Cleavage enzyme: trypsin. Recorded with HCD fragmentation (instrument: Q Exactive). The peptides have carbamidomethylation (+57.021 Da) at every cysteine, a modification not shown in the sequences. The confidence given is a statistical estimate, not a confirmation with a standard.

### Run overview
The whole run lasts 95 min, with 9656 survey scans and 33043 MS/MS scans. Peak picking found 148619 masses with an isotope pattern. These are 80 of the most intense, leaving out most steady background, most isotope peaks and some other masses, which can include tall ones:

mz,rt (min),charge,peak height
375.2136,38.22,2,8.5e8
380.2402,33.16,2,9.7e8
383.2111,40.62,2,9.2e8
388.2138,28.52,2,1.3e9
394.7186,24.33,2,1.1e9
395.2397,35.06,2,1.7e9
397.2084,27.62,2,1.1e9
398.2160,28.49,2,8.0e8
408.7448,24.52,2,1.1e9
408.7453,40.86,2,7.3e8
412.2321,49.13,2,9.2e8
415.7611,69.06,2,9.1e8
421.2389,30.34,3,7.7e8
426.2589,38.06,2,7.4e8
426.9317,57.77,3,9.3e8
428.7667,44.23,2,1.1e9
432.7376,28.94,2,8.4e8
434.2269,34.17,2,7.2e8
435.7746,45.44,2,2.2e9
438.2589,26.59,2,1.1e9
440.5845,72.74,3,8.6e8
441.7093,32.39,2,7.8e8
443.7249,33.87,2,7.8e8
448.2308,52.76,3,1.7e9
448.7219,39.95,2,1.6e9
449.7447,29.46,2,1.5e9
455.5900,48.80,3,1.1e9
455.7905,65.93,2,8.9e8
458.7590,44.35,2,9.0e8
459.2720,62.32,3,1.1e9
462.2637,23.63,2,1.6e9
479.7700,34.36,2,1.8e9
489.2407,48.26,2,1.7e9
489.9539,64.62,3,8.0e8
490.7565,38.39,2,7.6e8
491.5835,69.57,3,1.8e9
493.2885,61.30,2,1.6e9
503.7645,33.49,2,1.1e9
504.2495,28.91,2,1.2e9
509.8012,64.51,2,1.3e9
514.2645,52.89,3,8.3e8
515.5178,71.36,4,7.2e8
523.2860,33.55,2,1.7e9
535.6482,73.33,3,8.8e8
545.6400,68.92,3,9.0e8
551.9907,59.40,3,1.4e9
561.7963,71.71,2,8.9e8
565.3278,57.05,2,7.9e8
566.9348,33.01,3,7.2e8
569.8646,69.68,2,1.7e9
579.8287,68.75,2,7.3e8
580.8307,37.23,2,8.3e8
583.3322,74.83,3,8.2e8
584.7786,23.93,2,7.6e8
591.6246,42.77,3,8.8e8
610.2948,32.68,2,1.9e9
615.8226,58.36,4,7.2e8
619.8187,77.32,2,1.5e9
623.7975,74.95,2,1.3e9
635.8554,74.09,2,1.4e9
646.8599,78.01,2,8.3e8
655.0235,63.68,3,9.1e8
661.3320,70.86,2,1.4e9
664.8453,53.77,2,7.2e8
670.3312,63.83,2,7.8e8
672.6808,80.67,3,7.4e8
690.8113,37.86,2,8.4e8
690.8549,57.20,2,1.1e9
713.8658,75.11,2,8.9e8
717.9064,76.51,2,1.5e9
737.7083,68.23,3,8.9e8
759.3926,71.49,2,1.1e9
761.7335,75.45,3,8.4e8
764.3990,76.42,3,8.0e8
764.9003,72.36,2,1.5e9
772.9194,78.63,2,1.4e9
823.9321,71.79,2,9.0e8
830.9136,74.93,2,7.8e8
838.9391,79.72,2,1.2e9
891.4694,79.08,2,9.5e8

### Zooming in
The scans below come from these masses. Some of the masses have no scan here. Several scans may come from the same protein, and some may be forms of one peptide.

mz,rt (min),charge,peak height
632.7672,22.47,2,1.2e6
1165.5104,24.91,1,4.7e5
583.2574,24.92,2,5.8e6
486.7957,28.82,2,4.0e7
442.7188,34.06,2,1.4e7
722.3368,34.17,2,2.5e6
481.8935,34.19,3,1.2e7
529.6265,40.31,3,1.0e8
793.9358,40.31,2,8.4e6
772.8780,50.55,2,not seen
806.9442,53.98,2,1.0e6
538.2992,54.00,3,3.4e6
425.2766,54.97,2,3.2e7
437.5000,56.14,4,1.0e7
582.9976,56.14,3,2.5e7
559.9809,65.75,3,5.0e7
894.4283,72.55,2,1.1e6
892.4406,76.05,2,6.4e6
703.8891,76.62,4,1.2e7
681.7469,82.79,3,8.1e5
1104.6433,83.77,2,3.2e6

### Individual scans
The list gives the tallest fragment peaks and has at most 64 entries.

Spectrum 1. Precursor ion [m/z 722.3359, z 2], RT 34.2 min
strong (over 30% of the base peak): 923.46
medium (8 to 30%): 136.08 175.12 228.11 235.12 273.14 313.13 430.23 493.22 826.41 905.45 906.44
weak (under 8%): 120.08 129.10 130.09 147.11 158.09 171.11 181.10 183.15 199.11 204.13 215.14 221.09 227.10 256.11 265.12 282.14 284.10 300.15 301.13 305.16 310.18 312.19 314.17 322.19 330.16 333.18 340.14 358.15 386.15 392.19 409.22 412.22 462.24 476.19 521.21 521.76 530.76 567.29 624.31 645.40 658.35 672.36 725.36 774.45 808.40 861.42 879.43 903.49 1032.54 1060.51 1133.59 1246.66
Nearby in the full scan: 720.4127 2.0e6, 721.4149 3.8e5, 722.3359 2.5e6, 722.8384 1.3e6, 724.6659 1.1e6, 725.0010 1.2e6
Candidate peptides:
#1 YGYHPTTSQSFR: very high
Annotated peaks: 120.08 -> immonium F; 136.08 -> immonium Y; 158.09 -> y1-NH3; 171.11 -> internal-PT-CO; 175.12 -> y1; 181.10 -> internal-PT-H2O; 199.11 -> internal-PT; 221.09 -> b2; 235.12 -> internal-HP; 273.14 -> internal-YH-CO; 282.14 -> internal-PTT-H2O; 300.15 -> internal-PTT; 301.13 -> internal-YH; 305.16 -> y2-NH3; 322.19 -> y2; 358.15 -> internal-GYH; 392.19 -> y3-NH3; 409.22 -> y3; 462.24 -> y8++; 493.22 -> a4; 521.21 -> b4; 521.76 -> y9-H2O++; 530.76 -> y9++; 624.31 -> y5; 725.36 -> y6; 808.40 -> y7-H2O; 826.41 -> y7; 905.45 -> y8-H2O; 906.44 -> y8-NH3; 923.46 -> y8; 1060.51 -> y9

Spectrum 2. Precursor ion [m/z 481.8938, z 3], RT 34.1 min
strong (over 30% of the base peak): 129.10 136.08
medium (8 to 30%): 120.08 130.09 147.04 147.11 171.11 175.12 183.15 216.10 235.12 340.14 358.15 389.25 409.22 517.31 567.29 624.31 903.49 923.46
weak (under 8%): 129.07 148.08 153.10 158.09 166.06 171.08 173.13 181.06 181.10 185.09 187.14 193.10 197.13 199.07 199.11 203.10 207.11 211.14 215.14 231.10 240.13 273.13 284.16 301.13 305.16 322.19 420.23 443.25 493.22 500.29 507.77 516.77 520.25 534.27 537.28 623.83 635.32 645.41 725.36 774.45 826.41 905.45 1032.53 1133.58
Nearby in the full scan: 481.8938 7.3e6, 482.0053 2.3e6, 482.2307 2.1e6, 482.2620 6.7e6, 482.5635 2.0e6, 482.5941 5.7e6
Same neutral mass as scan 1, at another charge and at about the same time. The peaks in common include that scan's y1, y2, y3, y5, y6, y7 and y8.
Candidate peptides:
#1 YGYHPTTSQSFR: very high
Annotated peaks: 120.08 -> immonium F; 136.08 -> immonium Y; 158.09 -> y1-NH3; 175.12 -> y1; 193.10 -> a2; 305.16 -> y2-NH3; 322.19 -> y2; 358.15 -> internal-GYH; 409.22 -> y3; 520.25 -> y4-NH3; 537.28 -> y4; 624.31 -> y5; 725.36 -> y6; 826.41 -> y7; 905.45 -> y8-H2O; 923.46 -> y8

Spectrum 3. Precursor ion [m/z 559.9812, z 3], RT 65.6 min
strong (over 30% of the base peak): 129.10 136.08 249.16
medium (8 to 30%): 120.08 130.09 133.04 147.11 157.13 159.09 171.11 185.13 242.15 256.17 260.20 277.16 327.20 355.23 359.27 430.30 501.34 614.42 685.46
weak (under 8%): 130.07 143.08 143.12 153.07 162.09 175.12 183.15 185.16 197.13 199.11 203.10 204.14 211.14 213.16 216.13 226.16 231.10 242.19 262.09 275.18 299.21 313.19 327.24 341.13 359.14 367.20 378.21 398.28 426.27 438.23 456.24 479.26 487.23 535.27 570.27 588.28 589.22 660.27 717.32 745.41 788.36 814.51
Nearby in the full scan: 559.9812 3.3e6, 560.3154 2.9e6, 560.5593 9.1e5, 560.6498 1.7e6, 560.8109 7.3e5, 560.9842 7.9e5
Candidate peptides:
#1 YIKPTCTEALAAVLK: very high
Annotated peaks: 129.10 -> y1-H2O; 130.09 -> y1-NH3; 133.04 -> immonium C(cam); 136.08 -> immonium Y; 143.08 -> internal-AA; 143.12 -> internal-AV-CO; 147.11 -> y1; 157.13 -> internal-AL-CO; 171.11 -> internal-AV; 185.13 -> internal-AL; 185.16 -> internal-VL-CO; 199.11 -> internal-PT; 203.10 -> internal-TE-CO; 213.16 -> internal-VL; 226.16 -> internal-KP; 231.10 -> internal-TE; 242.15 -> internal-AAV; 242.19 -> y2-H2O; 249.16 -> a2; 256.17 -> internal-ALA; 260.20 -> y2; 262.09 -> internal-TC; 277.16 -> b2; 327.20 -> internal-KPT; 341.13 -> internal-PTC-H2O; 355.23 -> internal-LAAV; 359.14 -> internal-PTC; 359.27 -> y3; 430.30 -> y4; 487.23 -> internal-KPTC; 501.34 -> y5; 614.42 -> y6; 660.27 -> internal-PTCTEA; 685.46 -> y7; 814.51 -> y8

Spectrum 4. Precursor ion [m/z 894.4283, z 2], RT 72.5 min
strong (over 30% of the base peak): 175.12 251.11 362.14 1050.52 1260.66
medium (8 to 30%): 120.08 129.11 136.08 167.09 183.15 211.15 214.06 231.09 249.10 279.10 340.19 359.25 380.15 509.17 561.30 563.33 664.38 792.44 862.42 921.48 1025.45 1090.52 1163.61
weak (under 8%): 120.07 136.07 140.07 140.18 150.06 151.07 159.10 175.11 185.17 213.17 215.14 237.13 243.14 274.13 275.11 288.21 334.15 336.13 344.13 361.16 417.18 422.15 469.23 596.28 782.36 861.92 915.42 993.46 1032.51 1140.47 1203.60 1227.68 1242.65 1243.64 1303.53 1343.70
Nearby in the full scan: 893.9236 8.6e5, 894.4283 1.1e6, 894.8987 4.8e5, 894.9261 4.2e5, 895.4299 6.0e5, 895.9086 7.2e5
Candidate peptides:
#1 N[Deamidated]YTM[Oxidation]PLEEQTGFAIR picked at isotope +1: high
Annotated peaks: 340.19 -> internal-PLE; 362.14 -> b3-H2O; 380.15 -> b3; 469.23 -> internal-PLEE; 509.17 -> b4-H2O; 563.33 -> y5; 664.38 -> y6; 792.44 -> y7; 861.92 -> precursor-CH4SO++; 862.42 -> precursor-CH4SO++ 13C; 921.48 -> y8; 1032.51 -> y9-H2O; 1050.52 -> y9; 1163.61 -> y10; 1242.65 -> y11-H2O; 1243.64 -> y11-NH3; 1260.66 -> y11; 1343.70 -> y12-CH4SO

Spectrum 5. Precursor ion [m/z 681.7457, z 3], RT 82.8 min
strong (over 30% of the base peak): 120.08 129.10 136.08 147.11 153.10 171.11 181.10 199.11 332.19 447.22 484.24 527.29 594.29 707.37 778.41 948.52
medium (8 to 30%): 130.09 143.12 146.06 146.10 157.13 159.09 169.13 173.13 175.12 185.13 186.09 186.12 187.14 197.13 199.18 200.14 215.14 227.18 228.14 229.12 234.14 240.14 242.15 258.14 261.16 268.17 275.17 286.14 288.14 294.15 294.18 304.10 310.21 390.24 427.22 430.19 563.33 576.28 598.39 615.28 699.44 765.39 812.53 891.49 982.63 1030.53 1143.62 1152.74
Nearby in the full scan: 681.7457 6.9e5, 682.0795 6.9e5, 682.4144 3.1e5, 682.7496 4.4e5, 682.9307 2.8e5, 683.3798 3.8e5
Candidate peptides:
#1 AKLTALTLLGLGLALFDGQK: very high
Annotated peaks: 120.08 -> immonium F; 129.10 -> y1-H2O; 130.09 -> y1-NH3; 147.11 -> y1; 200.14 -> b2; 228.14 -> internal-GLG; 242.15 -> internal-GLA; 258.14 -> y2-NH3; 275.17 -> y2; 332.19 -> y3; 430.19 -> y4-NH3; 447.22 -> y4; 576.28 -> y5-H2O; 594.29 -> y5; 598.39 -> b6; 699.44 -> b7; 707.37 -> y6; 778.41 -> y7; 812.53 -> b8; 891.49 -> y8; 948.52 -> y9; 982.63 -> b10; 1152.74 -> b12

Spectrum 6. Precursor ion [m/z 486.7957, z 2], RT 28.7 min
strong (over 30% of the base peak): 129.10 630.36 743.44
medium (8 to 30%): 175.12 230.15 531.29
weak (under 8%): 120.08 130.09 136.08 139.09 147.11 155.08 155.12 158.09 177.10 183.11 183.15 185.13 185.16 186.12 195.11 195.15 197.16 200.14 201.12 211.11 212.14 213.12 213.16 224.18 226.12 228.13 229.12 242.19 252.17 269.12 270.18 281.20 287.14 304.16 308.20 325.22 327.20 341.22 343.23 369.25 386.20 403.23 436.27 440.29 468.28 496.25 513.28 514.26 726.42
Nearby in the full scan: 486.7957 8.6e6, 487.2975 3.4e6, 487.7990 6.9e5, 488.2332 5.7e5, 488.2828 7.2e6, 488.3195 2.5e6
Candidate peptides:
#1 TKLVQVER: very high
Annotated peaks: 158.09 -> y1-NH3; 175.12 -> y1; 185.16 -> internal-LV-CO; 200.14 -> internal-VQ-CO; 201.12 -> internal-VE-CO; 211.11 -> internal-VE-H2O; 212.14 -> b2-H2O; 213.12 -> b2-NH3; 213.16 -> internal-LV; 228.13 -> internal-VQ; 229.12 -> internal-VE; 230.15 -> b2; 242.19 -> internal-KL; 287.14 -> y2-NH3; 304.16 -> y2; 325.22 -> b3-H2O; 327.20 -> internal-VQV; 341.22 -> internal-LVQ; 343.23 -> b3; 386.20 -> y3-NH3; 403.23 -> y3; 436.27 -> y7++; 440.29 -> internal-LVQV; 513.28 -> y4-H2O; 514.26 -> y4-NH3; 531.29 -> y4; 630.36 -> y5; 726.42 -> y6-NH3; 743.44 -> y6

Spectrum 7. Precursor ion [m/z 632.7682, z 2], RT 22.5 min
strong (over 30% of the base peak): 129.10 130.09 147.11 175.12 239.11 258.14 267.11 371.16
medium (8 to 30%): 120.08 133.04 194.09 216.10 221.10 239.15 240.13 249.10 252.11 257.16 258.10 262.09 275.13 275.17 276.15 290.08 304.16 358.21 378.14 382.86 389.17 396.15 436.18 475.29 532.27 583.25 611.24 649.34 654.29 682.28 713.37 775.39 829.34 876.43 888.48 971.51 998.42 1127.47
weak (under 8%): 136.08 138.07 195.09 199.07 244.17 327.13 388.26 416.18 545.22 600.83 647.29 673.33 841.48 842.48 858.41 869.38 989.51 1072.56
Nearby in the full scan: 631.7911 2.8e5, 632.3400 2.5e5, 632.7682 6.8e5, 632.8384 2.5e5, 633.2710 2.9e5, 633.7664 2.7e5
Candidate peptides:
#1 HEESQAFCEK: very high
Annotated peaks: 120.08 -> immonium F; 129.10 -> y1-H2O; 130.09 -> y1-NH3; 133.04 -> immonium C(cam); 147.11 -> y1; 216.10 -> internal-SQ; 239.11 -> a2; 249.10 -> b2-H2O; 258.14 -> y2-H2O; 262.09 -> internal-CE-CO; 267.11 -> b2; 276.15 -> y2; 290.08 -> internal-CE; 378.14 -> b3-H2O; 396.15 -> b3; 416.18 -> internal-ESQA; 436.18 -> y3; 583.25 -> y4; 611.24 -> b5; 654.29 -> y5; 682.28 -> b6; 829.34 -> b7; 869.38 -> y7; 998.42 -> y8; 1127.47 -> y9

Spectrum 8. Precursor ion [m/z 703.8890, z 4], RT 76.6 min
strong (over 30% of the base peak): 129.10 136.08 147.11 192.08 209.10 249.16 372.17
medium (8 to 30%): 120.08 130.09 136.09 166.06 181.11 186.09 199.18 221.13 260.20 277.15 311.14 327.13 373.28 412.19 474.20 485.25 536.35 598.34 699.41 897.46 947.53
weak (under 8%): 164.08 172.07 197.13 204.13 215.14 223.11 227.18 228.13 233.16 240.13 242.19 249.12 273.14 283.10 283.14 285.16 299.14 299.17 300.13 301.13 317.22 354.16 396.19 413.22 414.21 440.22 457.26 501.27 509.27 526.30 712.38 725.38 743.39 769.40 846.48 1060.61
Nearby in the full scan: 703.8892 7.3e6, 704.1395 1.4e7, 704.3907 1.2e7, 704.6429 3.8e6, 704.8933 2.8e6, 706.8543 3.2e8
Candidate peptides:
#1 AHYILNGQILKDEKELTFYYLIK: very high
Annotated peaks: 120.08 -> immonium F; 129.10 -> y1-H2O; 130.09 -> y1-NH3; 136.08 -> immonium Y; 147.11 -> y1; 172.07 -> internal-NG; 181.11 -> a2; 186.09 -> internal-GQ; 197.13 -> internal-LT-H2O; 199.18 -> internal-IL-CO; 209.10 -> b2; 215.14 -> internal-LT; 221.13 -> internal-TF-CO; 227.18 -> internal-IL; 228.13 -> internal-LN; 242.19 -> y2-H2O; 249.12 -> internal-TF; 249.16 -> internal-YI-CO; 260.20 -> y2; 273.14 -> internal-HY-CO; 277.15 -> internal-YI; 283.14 -> internal-FY-CO; 285.16 -> internal-LNG; 299.14 -> internal-YY-CO; 299.17 -> internal-GQI; 300.13 -> internal-NGQ; 301.13 -> internal-HY; 311.14 -> internal-FY; 327.13 -> internal-YY; 354.16 -> b3-H2O; 372.17 -> b3; 373.28 -> y3; 412.19 -> internal-TFY; 413.22 -> internal-LNGQ; 414.21 -> internal-HYI; 440.22 -> internal-YYL; 457.26 -> a4; 474.20 -> internal-FYY; 485.25 -> b4; 501.27 -> internal-KDEK; 536.35 -> y4; 598.34 -> b5; 699.41 -> y5; 712.38 -> b6; 769.40 -> b7; 846.48 -> y6; 897.46 -> b8; 947.53 -> y7; 1060.61 -> y8

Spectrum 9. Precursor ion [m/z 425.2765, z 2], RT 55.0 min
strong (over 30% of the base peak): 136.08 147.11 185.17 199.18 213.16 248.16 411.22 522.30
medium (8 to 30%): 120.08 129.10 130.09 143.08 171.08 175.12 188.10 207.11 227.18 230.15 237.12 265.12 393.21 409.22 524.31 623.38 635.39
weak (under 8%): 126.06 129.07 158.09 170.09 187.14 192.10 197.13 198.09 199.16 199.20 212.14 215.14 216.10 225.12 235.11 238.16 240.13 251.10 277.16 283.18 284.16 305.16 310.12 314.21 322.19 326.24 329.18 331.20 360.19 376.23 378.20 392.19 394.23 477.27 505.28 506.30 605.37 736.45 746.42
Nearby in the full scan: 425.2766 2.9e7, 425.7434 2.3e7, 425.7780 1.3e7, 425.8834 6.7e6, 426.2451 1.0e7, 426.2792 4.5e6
Candidate peptides:
#1 LIVLYTK: very high
Annotated peaks: 129.10 -> y1-H2O; 130.09 -> y1-NH3; 136.08 -> immonium Y; 147.11 -> y1; 185.17 -> internal-IV-CO; 199.18 -> a2; 213.16 -> internal-IV; 227.18 -> b2; 230.15 -> y2-H2O; 237.12 -> internal-YT-CO; 248.16 -> y2; 265.12 -> internal-YT; 277.16 -> internal-LY; 326.24 -> b3; 360.19 -> internal-LYT-H2O; 376.23 -> internal-VLY; 378.20 -> internal-LYT; 393.21 -> y3-H2O; 411.22 -> y3; 477.27 -> internal-VLYT; 506.30 -> y4-H2O; 524.31 -> y4; 605.37 -> y5-H2O; 623.38 -> y5

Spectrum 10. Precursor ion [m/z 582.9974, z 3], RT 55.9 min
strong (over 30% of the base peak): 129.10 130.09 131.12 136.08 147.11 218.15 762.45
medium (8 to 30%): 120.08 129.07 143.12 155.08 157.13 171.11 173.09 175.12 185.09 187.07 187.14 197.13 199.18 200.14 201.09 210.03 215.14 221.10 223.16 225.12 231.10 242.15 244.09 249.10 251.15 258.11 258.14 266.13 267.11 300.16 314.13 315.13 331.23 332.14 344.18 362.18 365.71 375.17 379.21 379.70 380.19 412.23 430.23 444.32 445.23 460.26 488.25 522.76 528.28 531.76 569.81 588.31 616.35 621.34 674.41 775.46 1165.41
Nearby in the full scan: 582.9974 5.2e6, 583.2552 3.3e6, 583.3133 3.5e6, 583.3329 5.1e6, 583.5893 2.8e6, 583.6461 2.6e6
Candidate peptides:
#1 LQHLEHTLTTELIAK: very high
Annotated peaks: 129.10 -> y1-H2O; 130.09 -> y1-NH3; 147.11 -> y1; 200.14 -> y2-H2O; 218.15 -> y2; 225.12 -> b2-NH3; 242.15 -> b2; 331.23 -> y3; 332.14 -> internal-TTE; 344.18 -> internal-TEL; 362.18 -> b3-NH3; 379.21 -> b3; 379.70 -> b6++; 380.19 -> internal-HLE; 430.23 -> b7++; 444.32 -> y4; 445.23 -> internal-LTTE; 528.28 -> b9-H2O++; 621.34 -> b5; 674.41 -> y6; 775.46 -> y7

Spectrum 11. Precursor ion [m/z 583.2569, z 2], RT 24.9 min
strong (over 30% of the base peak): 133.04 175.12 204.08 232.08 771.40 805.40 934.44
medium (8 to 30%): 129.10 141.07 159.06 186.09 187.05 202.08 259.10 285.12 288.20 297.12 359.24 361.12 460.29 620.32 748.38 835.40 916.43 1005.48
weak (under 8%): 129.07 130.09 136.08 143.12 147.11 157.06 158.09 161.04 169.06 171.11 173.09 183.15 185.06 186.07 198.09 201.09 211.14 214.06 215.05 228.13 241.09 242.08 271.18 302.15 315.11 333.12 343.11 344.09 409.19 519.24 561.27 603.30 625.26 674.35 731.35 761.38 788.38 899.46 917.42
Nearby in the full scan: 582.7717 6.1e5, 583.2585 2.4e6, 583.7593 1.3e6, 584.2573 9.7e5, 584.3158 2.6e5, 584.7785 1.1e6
Candidate peptides:
#1 CAEGQCTALR: very high
Annotated peaks: 133.04 -> a1; 158.09 -> y1-NH3; 173.09 -> internal-TA; 175.12 -> y1; 186.09 -> internal-GQ; 201.09 -> internal-AE; 204.08 -> a2; 214.06 -> b2-H2O; 232.08 -> b2; 271.18 -> y2-NH3; 288.20 -> y2; 302.15 -> y5-NH3++; 333.12 -> a3; 343.11 -> b3-H2O; 359.24 -> y3; 361.12 -> b3; 460.29 -> y4; 603.30 -> y5-NH3; 620.32 -> y5; 731.35 -> y6-NH3; 748.38 -> y6; 788.38 -> y7-NH3; 805.40 -> y7; 916.43 -> y8-H2O; 917.42 -> y8-NH3; 934.44 -> y8; 1005.48 -> y9
Apparently also in the isolation window: SNGAPLSESM[Oxidation]R/2 at m/z 582.77, with 202.08 -> b2; 259.10 -> b3; 409.19 -> y3; 625.26 -> y5; 835.40 -> y7

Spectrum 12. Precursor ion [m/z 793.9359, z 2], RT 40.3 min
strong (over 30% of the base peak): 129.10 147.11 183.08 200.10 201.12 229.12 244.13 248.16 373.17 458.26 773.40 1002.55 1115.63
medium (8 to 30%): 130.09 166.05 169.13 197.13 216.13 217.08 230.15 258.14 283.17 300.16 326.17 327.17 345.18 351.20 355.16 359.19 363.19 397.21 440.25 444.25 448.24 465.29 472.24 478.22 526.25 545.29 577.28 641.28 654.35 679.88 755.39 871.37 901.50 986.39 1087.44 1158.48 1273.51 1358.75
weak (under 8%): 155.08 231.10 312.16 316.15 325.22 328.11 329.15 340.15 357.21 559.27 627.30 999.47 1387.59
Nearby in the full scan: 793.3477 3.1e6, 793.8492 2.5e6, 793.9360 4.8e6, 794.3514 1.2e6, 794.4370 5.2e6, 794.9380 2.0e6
Candidate peptides:
#1 VESGVLTKPVEAETK: very high
Annotated peaks: 129.10 -> y1-H2O; 130.09 -> y1-NH3; 147.11 -> y1; 169.13 -> internal-PV-CO; 197.13 -> internal-PV; 201.12 -> a2; 217.08 -> internal-ES; 229.12 -> b2; 230.15 -> y2-H2O; 231.10 -> internal-ET; 244.13 -> internal-SGV; 248.16 -> y2; 300.16 -> internal-VEA; 316.15 -> b3; 325.22 -> internal-KPV; 326.17 -> internal-PVE; 345.18 -> a4; 355.16 -> b4-H2O; 357.21 -> internal-SGVL; 359.19 -> y3-H2O; 373.17 -> b4; 397.21 -> internal-PVEA; 444.25 -> a5; 448.24 -> y4; 472.24 -> b5; 526.25 -> internal-PVEAE; 559.27 -> y5-H2O; 577.28 -> y5; 627.30 -> internal-PVEAET; 679.88 -> y13++; 755.39 -> y7-H2O; 773.40 -> y7; 901.50 -> y8; 1002.55 -> y9; 1115.63 -> y10; 1358.75 -> y13

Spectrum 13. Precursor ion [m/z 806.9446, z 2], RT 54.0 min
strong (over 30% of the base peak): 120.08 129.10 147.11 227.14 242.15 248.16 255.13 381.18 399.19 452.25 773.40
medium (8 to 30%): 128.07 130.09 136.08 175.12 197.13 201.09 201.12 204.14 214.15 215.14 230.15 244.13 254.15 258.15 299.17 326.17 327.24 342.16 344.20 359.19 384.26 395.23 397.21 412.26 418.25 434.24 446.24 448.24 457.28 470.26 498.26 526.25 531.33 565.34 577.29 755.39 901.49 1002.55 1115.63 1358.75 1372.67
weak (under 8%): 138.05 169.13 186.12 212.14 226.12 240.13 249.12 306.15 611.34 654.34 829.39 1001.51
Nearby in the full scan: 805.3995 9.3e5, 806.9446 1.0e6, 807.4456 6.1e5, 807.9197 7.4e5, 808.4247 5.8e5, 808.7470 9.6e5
Compared with scan 12, the neutral mass is about 26.02 Da heavier. Recurring here: that scan's y2, y4, y5, y7, y8, y9, y10 and y13. Shifted by that mass: that scan's b2 to 255.13, b3 to 342.16, b4 to 399.19, b5 to 498.26.
Candidate peptides:
#1 [Delta:H(2)C(2)]-VESGVLTKPVEAETK: high
Annotated peaks: 129.10 -> y1-H2O; 130.09 -> y1-NH3; 147.11 -> y1; 169.13 -> internal-PV-CO; 197.13 -> internal-PV; 201.09 -> internal-EA; 215.14 -> internal-LT; 226.12 -> internal-SGV-H2O; 227.14 -> a2; 230.15 -> y2-H2O; 244.13 -> internal-SGV; 248.16 -> y2; 255.13 -> b2; 326.17 -> internal-PVE; 342.16 -> b3; 359.19 -> y3-H2O; 381.18 -> b4-H2O; 397.21 -> internal-PVEA; 399.19 -> b4; 448.24 -> y4; 470.26 -> a5; 498.26 -> b5; 526.25 -> internal-PVEAE; 577.29 -> y5; 611.34 -> b6; 755.39 -> y7-H2O; 773.40 -> y7; 901.49 -> y8; 1002.55 -> y9; 1115.63 -> y10; 1358.75 -> y13

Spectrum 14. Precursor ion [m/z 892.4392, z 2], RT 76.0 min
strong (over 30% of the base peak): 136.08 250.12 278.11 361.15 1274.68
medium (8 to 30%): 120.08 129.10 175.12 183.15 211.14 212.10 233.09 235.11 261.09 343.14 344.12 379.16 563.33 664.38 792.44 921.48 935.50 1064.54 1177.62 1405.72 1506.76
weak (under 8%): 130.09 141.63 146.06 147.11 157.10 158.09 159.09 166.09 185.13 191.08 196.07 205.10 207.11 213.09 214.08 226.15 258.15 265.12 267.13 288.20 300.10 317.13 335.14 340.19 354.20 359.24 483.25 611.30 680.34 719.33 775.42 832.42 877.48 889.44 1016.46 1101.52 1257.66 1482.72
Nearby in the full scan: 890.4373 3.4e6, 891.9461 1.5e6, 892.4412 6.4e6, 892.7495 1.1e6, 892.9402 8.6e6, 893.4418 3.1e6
Candidate peptides:
#1 NYTMPLE[Methyl]EQTGFAIR: low
#2 NYTMPLEE[Methyl]QTGFAIR: low
The doubt is over which residue is modified.
Annotated peaks under the best match: 120.08 -> immonium F; 136.08 -> immonium Y; 158.09 -> y1-NH3; 175.12 -> y1; 183.15 -> internal-PL-CO; 185.13 -> internal-AI; 205.10 -> internal-GF; 211.14 -> internal-PL; 250.12 -> a2; 261.09 -> b2-NH3; 265.12 -> internal-YT; 278.11 -> b2; 288.20 -> y2; 354.20 -> internal-PLE[Methyl]; 359.24 -> y3; 361.15 -> b3-H2O; 379.16 -> b3; 483.25 -> internal-PLE[Methyl]E; 563.33 -> y5; 611.30 -> internal-PLE[Methyl]EQ; 664.38 -> y6; 775.42 -> y7-NH3; 792.44 -> y7; 921.48 -> y8; 1064.54 -> y9; 1177.62 -> y10; 1257.66 -> y11-NH3; 1274.68 -> y11; 1405.72 -> y12; 1506.76 -> y13

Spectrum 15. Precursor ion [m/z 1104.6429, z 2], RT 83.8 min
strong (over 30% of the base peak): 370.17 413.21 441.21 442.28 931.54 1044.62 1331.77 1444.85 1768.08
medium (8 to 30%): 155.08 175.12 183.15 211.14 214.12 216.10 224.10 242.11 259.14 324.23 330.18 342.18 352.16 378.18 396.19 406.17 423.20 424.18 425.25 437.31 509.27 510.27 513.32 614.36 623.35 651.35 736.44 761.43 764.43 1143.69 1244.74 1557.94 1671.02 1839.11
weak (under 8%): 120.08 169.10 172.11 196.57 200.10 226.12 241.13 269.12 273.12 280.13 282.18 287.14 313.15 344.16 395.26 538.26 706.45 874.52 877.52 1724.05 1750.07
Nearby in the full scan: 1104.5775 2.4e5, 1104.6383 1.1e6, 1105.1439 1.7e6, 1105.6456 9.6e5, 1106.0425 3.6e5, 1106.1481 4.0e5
Candidate peptides:
#1 PGSQAPLLLSTVLGLFTAPGLR: very high
Annotated peaks: 120.08 -> immonium F; 155.08 -> b2; 169.10 -> internal-AP; 172.11 -> internal-QA-CO; 175.12 -> y1; 183.15 -> internal-PL-CO; 200.10 -> internal-QA; 211.14 -> internal-PL; 214.12 -> a3; 216.10 -> internal-SQ; 224.10 -> b3-H2O; 226.12 -> internal-APG; 242.11 -> b3; 269.12 -> internal-SQA-H2O; 273.12 -> internal-GSQ; 282.18 -> internal-APL; 287.14 -> internal-SQA; 324.23 -> internal-PLL; 342.18 -> a4; 344.16 -> internal-GSQA; 352.16 -> b4-H2O; 370.17 -> b4; 395.26 -> internal-APLL; 413.21 -> a5; 423.20 -> b5-H2O; 424.18 -> b5-NH3; 425.25 -> y4-NH3; 437.31 -> internal-PLLL; 441.21 -> b5; 442.28 -> y4; 510.27 -> a6; 513.32 -> y5; 538.26 -> b6; 614.36 -> y6; 623.35 -> a7; 651.35 -> b7; 736.44 -> a8; 761.43 -> y7; 764.43 -> b8; 874.52 -> y8; 877.52 -> b9; 931.54 -> y9; 1044.62 -> y10; 1143.69 -> y11; 1244.74 -> y12; 1331.77 -> y13; 1444.85 -> y14; 1557.94 -> y15; 1671.02 -> y16; 1750.07 -> y17-H2O; 1768.08 -> y17; 1839.11 -> y18

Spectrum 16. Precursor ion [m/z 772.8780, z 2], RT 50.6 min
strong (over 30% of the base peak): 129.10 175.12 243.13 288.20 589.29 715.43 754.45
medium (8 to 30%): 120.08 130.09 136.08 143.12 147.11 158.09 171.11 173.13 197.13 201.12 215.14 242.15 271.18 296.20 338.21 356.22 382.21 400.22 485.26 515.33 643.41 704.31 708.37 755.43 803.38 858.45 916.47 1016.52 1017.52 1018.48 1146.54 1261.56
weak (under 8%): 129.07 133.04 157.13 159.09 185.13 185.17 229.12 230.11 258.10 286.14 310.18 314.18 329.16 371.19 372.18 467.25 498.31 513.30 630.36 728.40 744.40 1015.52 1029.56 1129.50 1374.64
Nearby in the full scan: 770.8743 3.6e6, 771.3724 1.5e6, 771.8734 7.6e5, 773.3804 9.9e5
Candidate peptides:
#1 AVIDQCNNDNILR: very high
Annotated peaks: 133.04 -> immonium C(cam); 143.12 -> a2; 158.09 -> y1-NH3; 171.11 -> b2; 175.12 -> y1; 271.18 -> y2-NH3; 288.20 -> y2; 498.31 -> y4-NH3; 515.33 -> y4; 630.36 -> y5; 744.40 -> y6; 858.45 -> y7; 1018.48 -> y8; 1129.50 -> y9-NH3; 1146.54 -> y9; 1261.56 -> y10; 1374.64 -> y11

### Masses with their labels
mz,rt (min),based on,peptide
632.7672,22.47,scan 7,HEESQAFCEK
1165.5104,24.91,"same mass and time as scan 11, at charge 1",CAEGQCTALR
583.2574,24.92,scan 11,CAEGQCTALR
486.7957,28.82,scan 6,TKLVQVER
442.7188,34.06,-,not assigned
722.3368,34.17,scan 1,YGYHPTTSQSFR
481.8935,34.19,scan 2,YGYHPTTSQSFR
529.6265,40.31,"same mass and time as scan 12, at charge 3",VESGVLTKPVEAETK
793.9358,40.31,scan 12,VESGVLTKPVEAETK
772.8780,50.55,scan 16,AVIDQCNNDNILR
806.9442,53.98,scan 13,[Delta:H(2)C(2)]-VESGVLTKPVEAETK
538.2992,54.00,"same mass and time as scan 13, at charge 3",[Delta:H(2)C(2)]-VESGVLTKPVEAETK
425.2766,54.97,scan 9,LIVLYTK
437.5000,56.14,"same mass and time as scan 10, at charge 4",LQHLEHTLTTELIAK
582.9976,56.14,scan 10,LQHLEHTLTTELIAK
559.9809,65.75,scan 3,YIKPTCTEALAAVLK
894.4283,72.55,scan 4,N[Deamidated]YTM[Oxidation]PLEEQTGFAIR picked at isotope +1
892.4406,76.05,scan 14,NYTMPLE[Methyl]EQTGFAIR (site uncertain)
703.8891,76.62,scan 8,AHYILNGQILKDEKELTFYYLIK
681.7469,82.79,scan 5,AKLTALTLLGLGLALFDGQK
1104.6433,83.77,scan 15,PGSQAPLLLSTVLGLFTAPGLR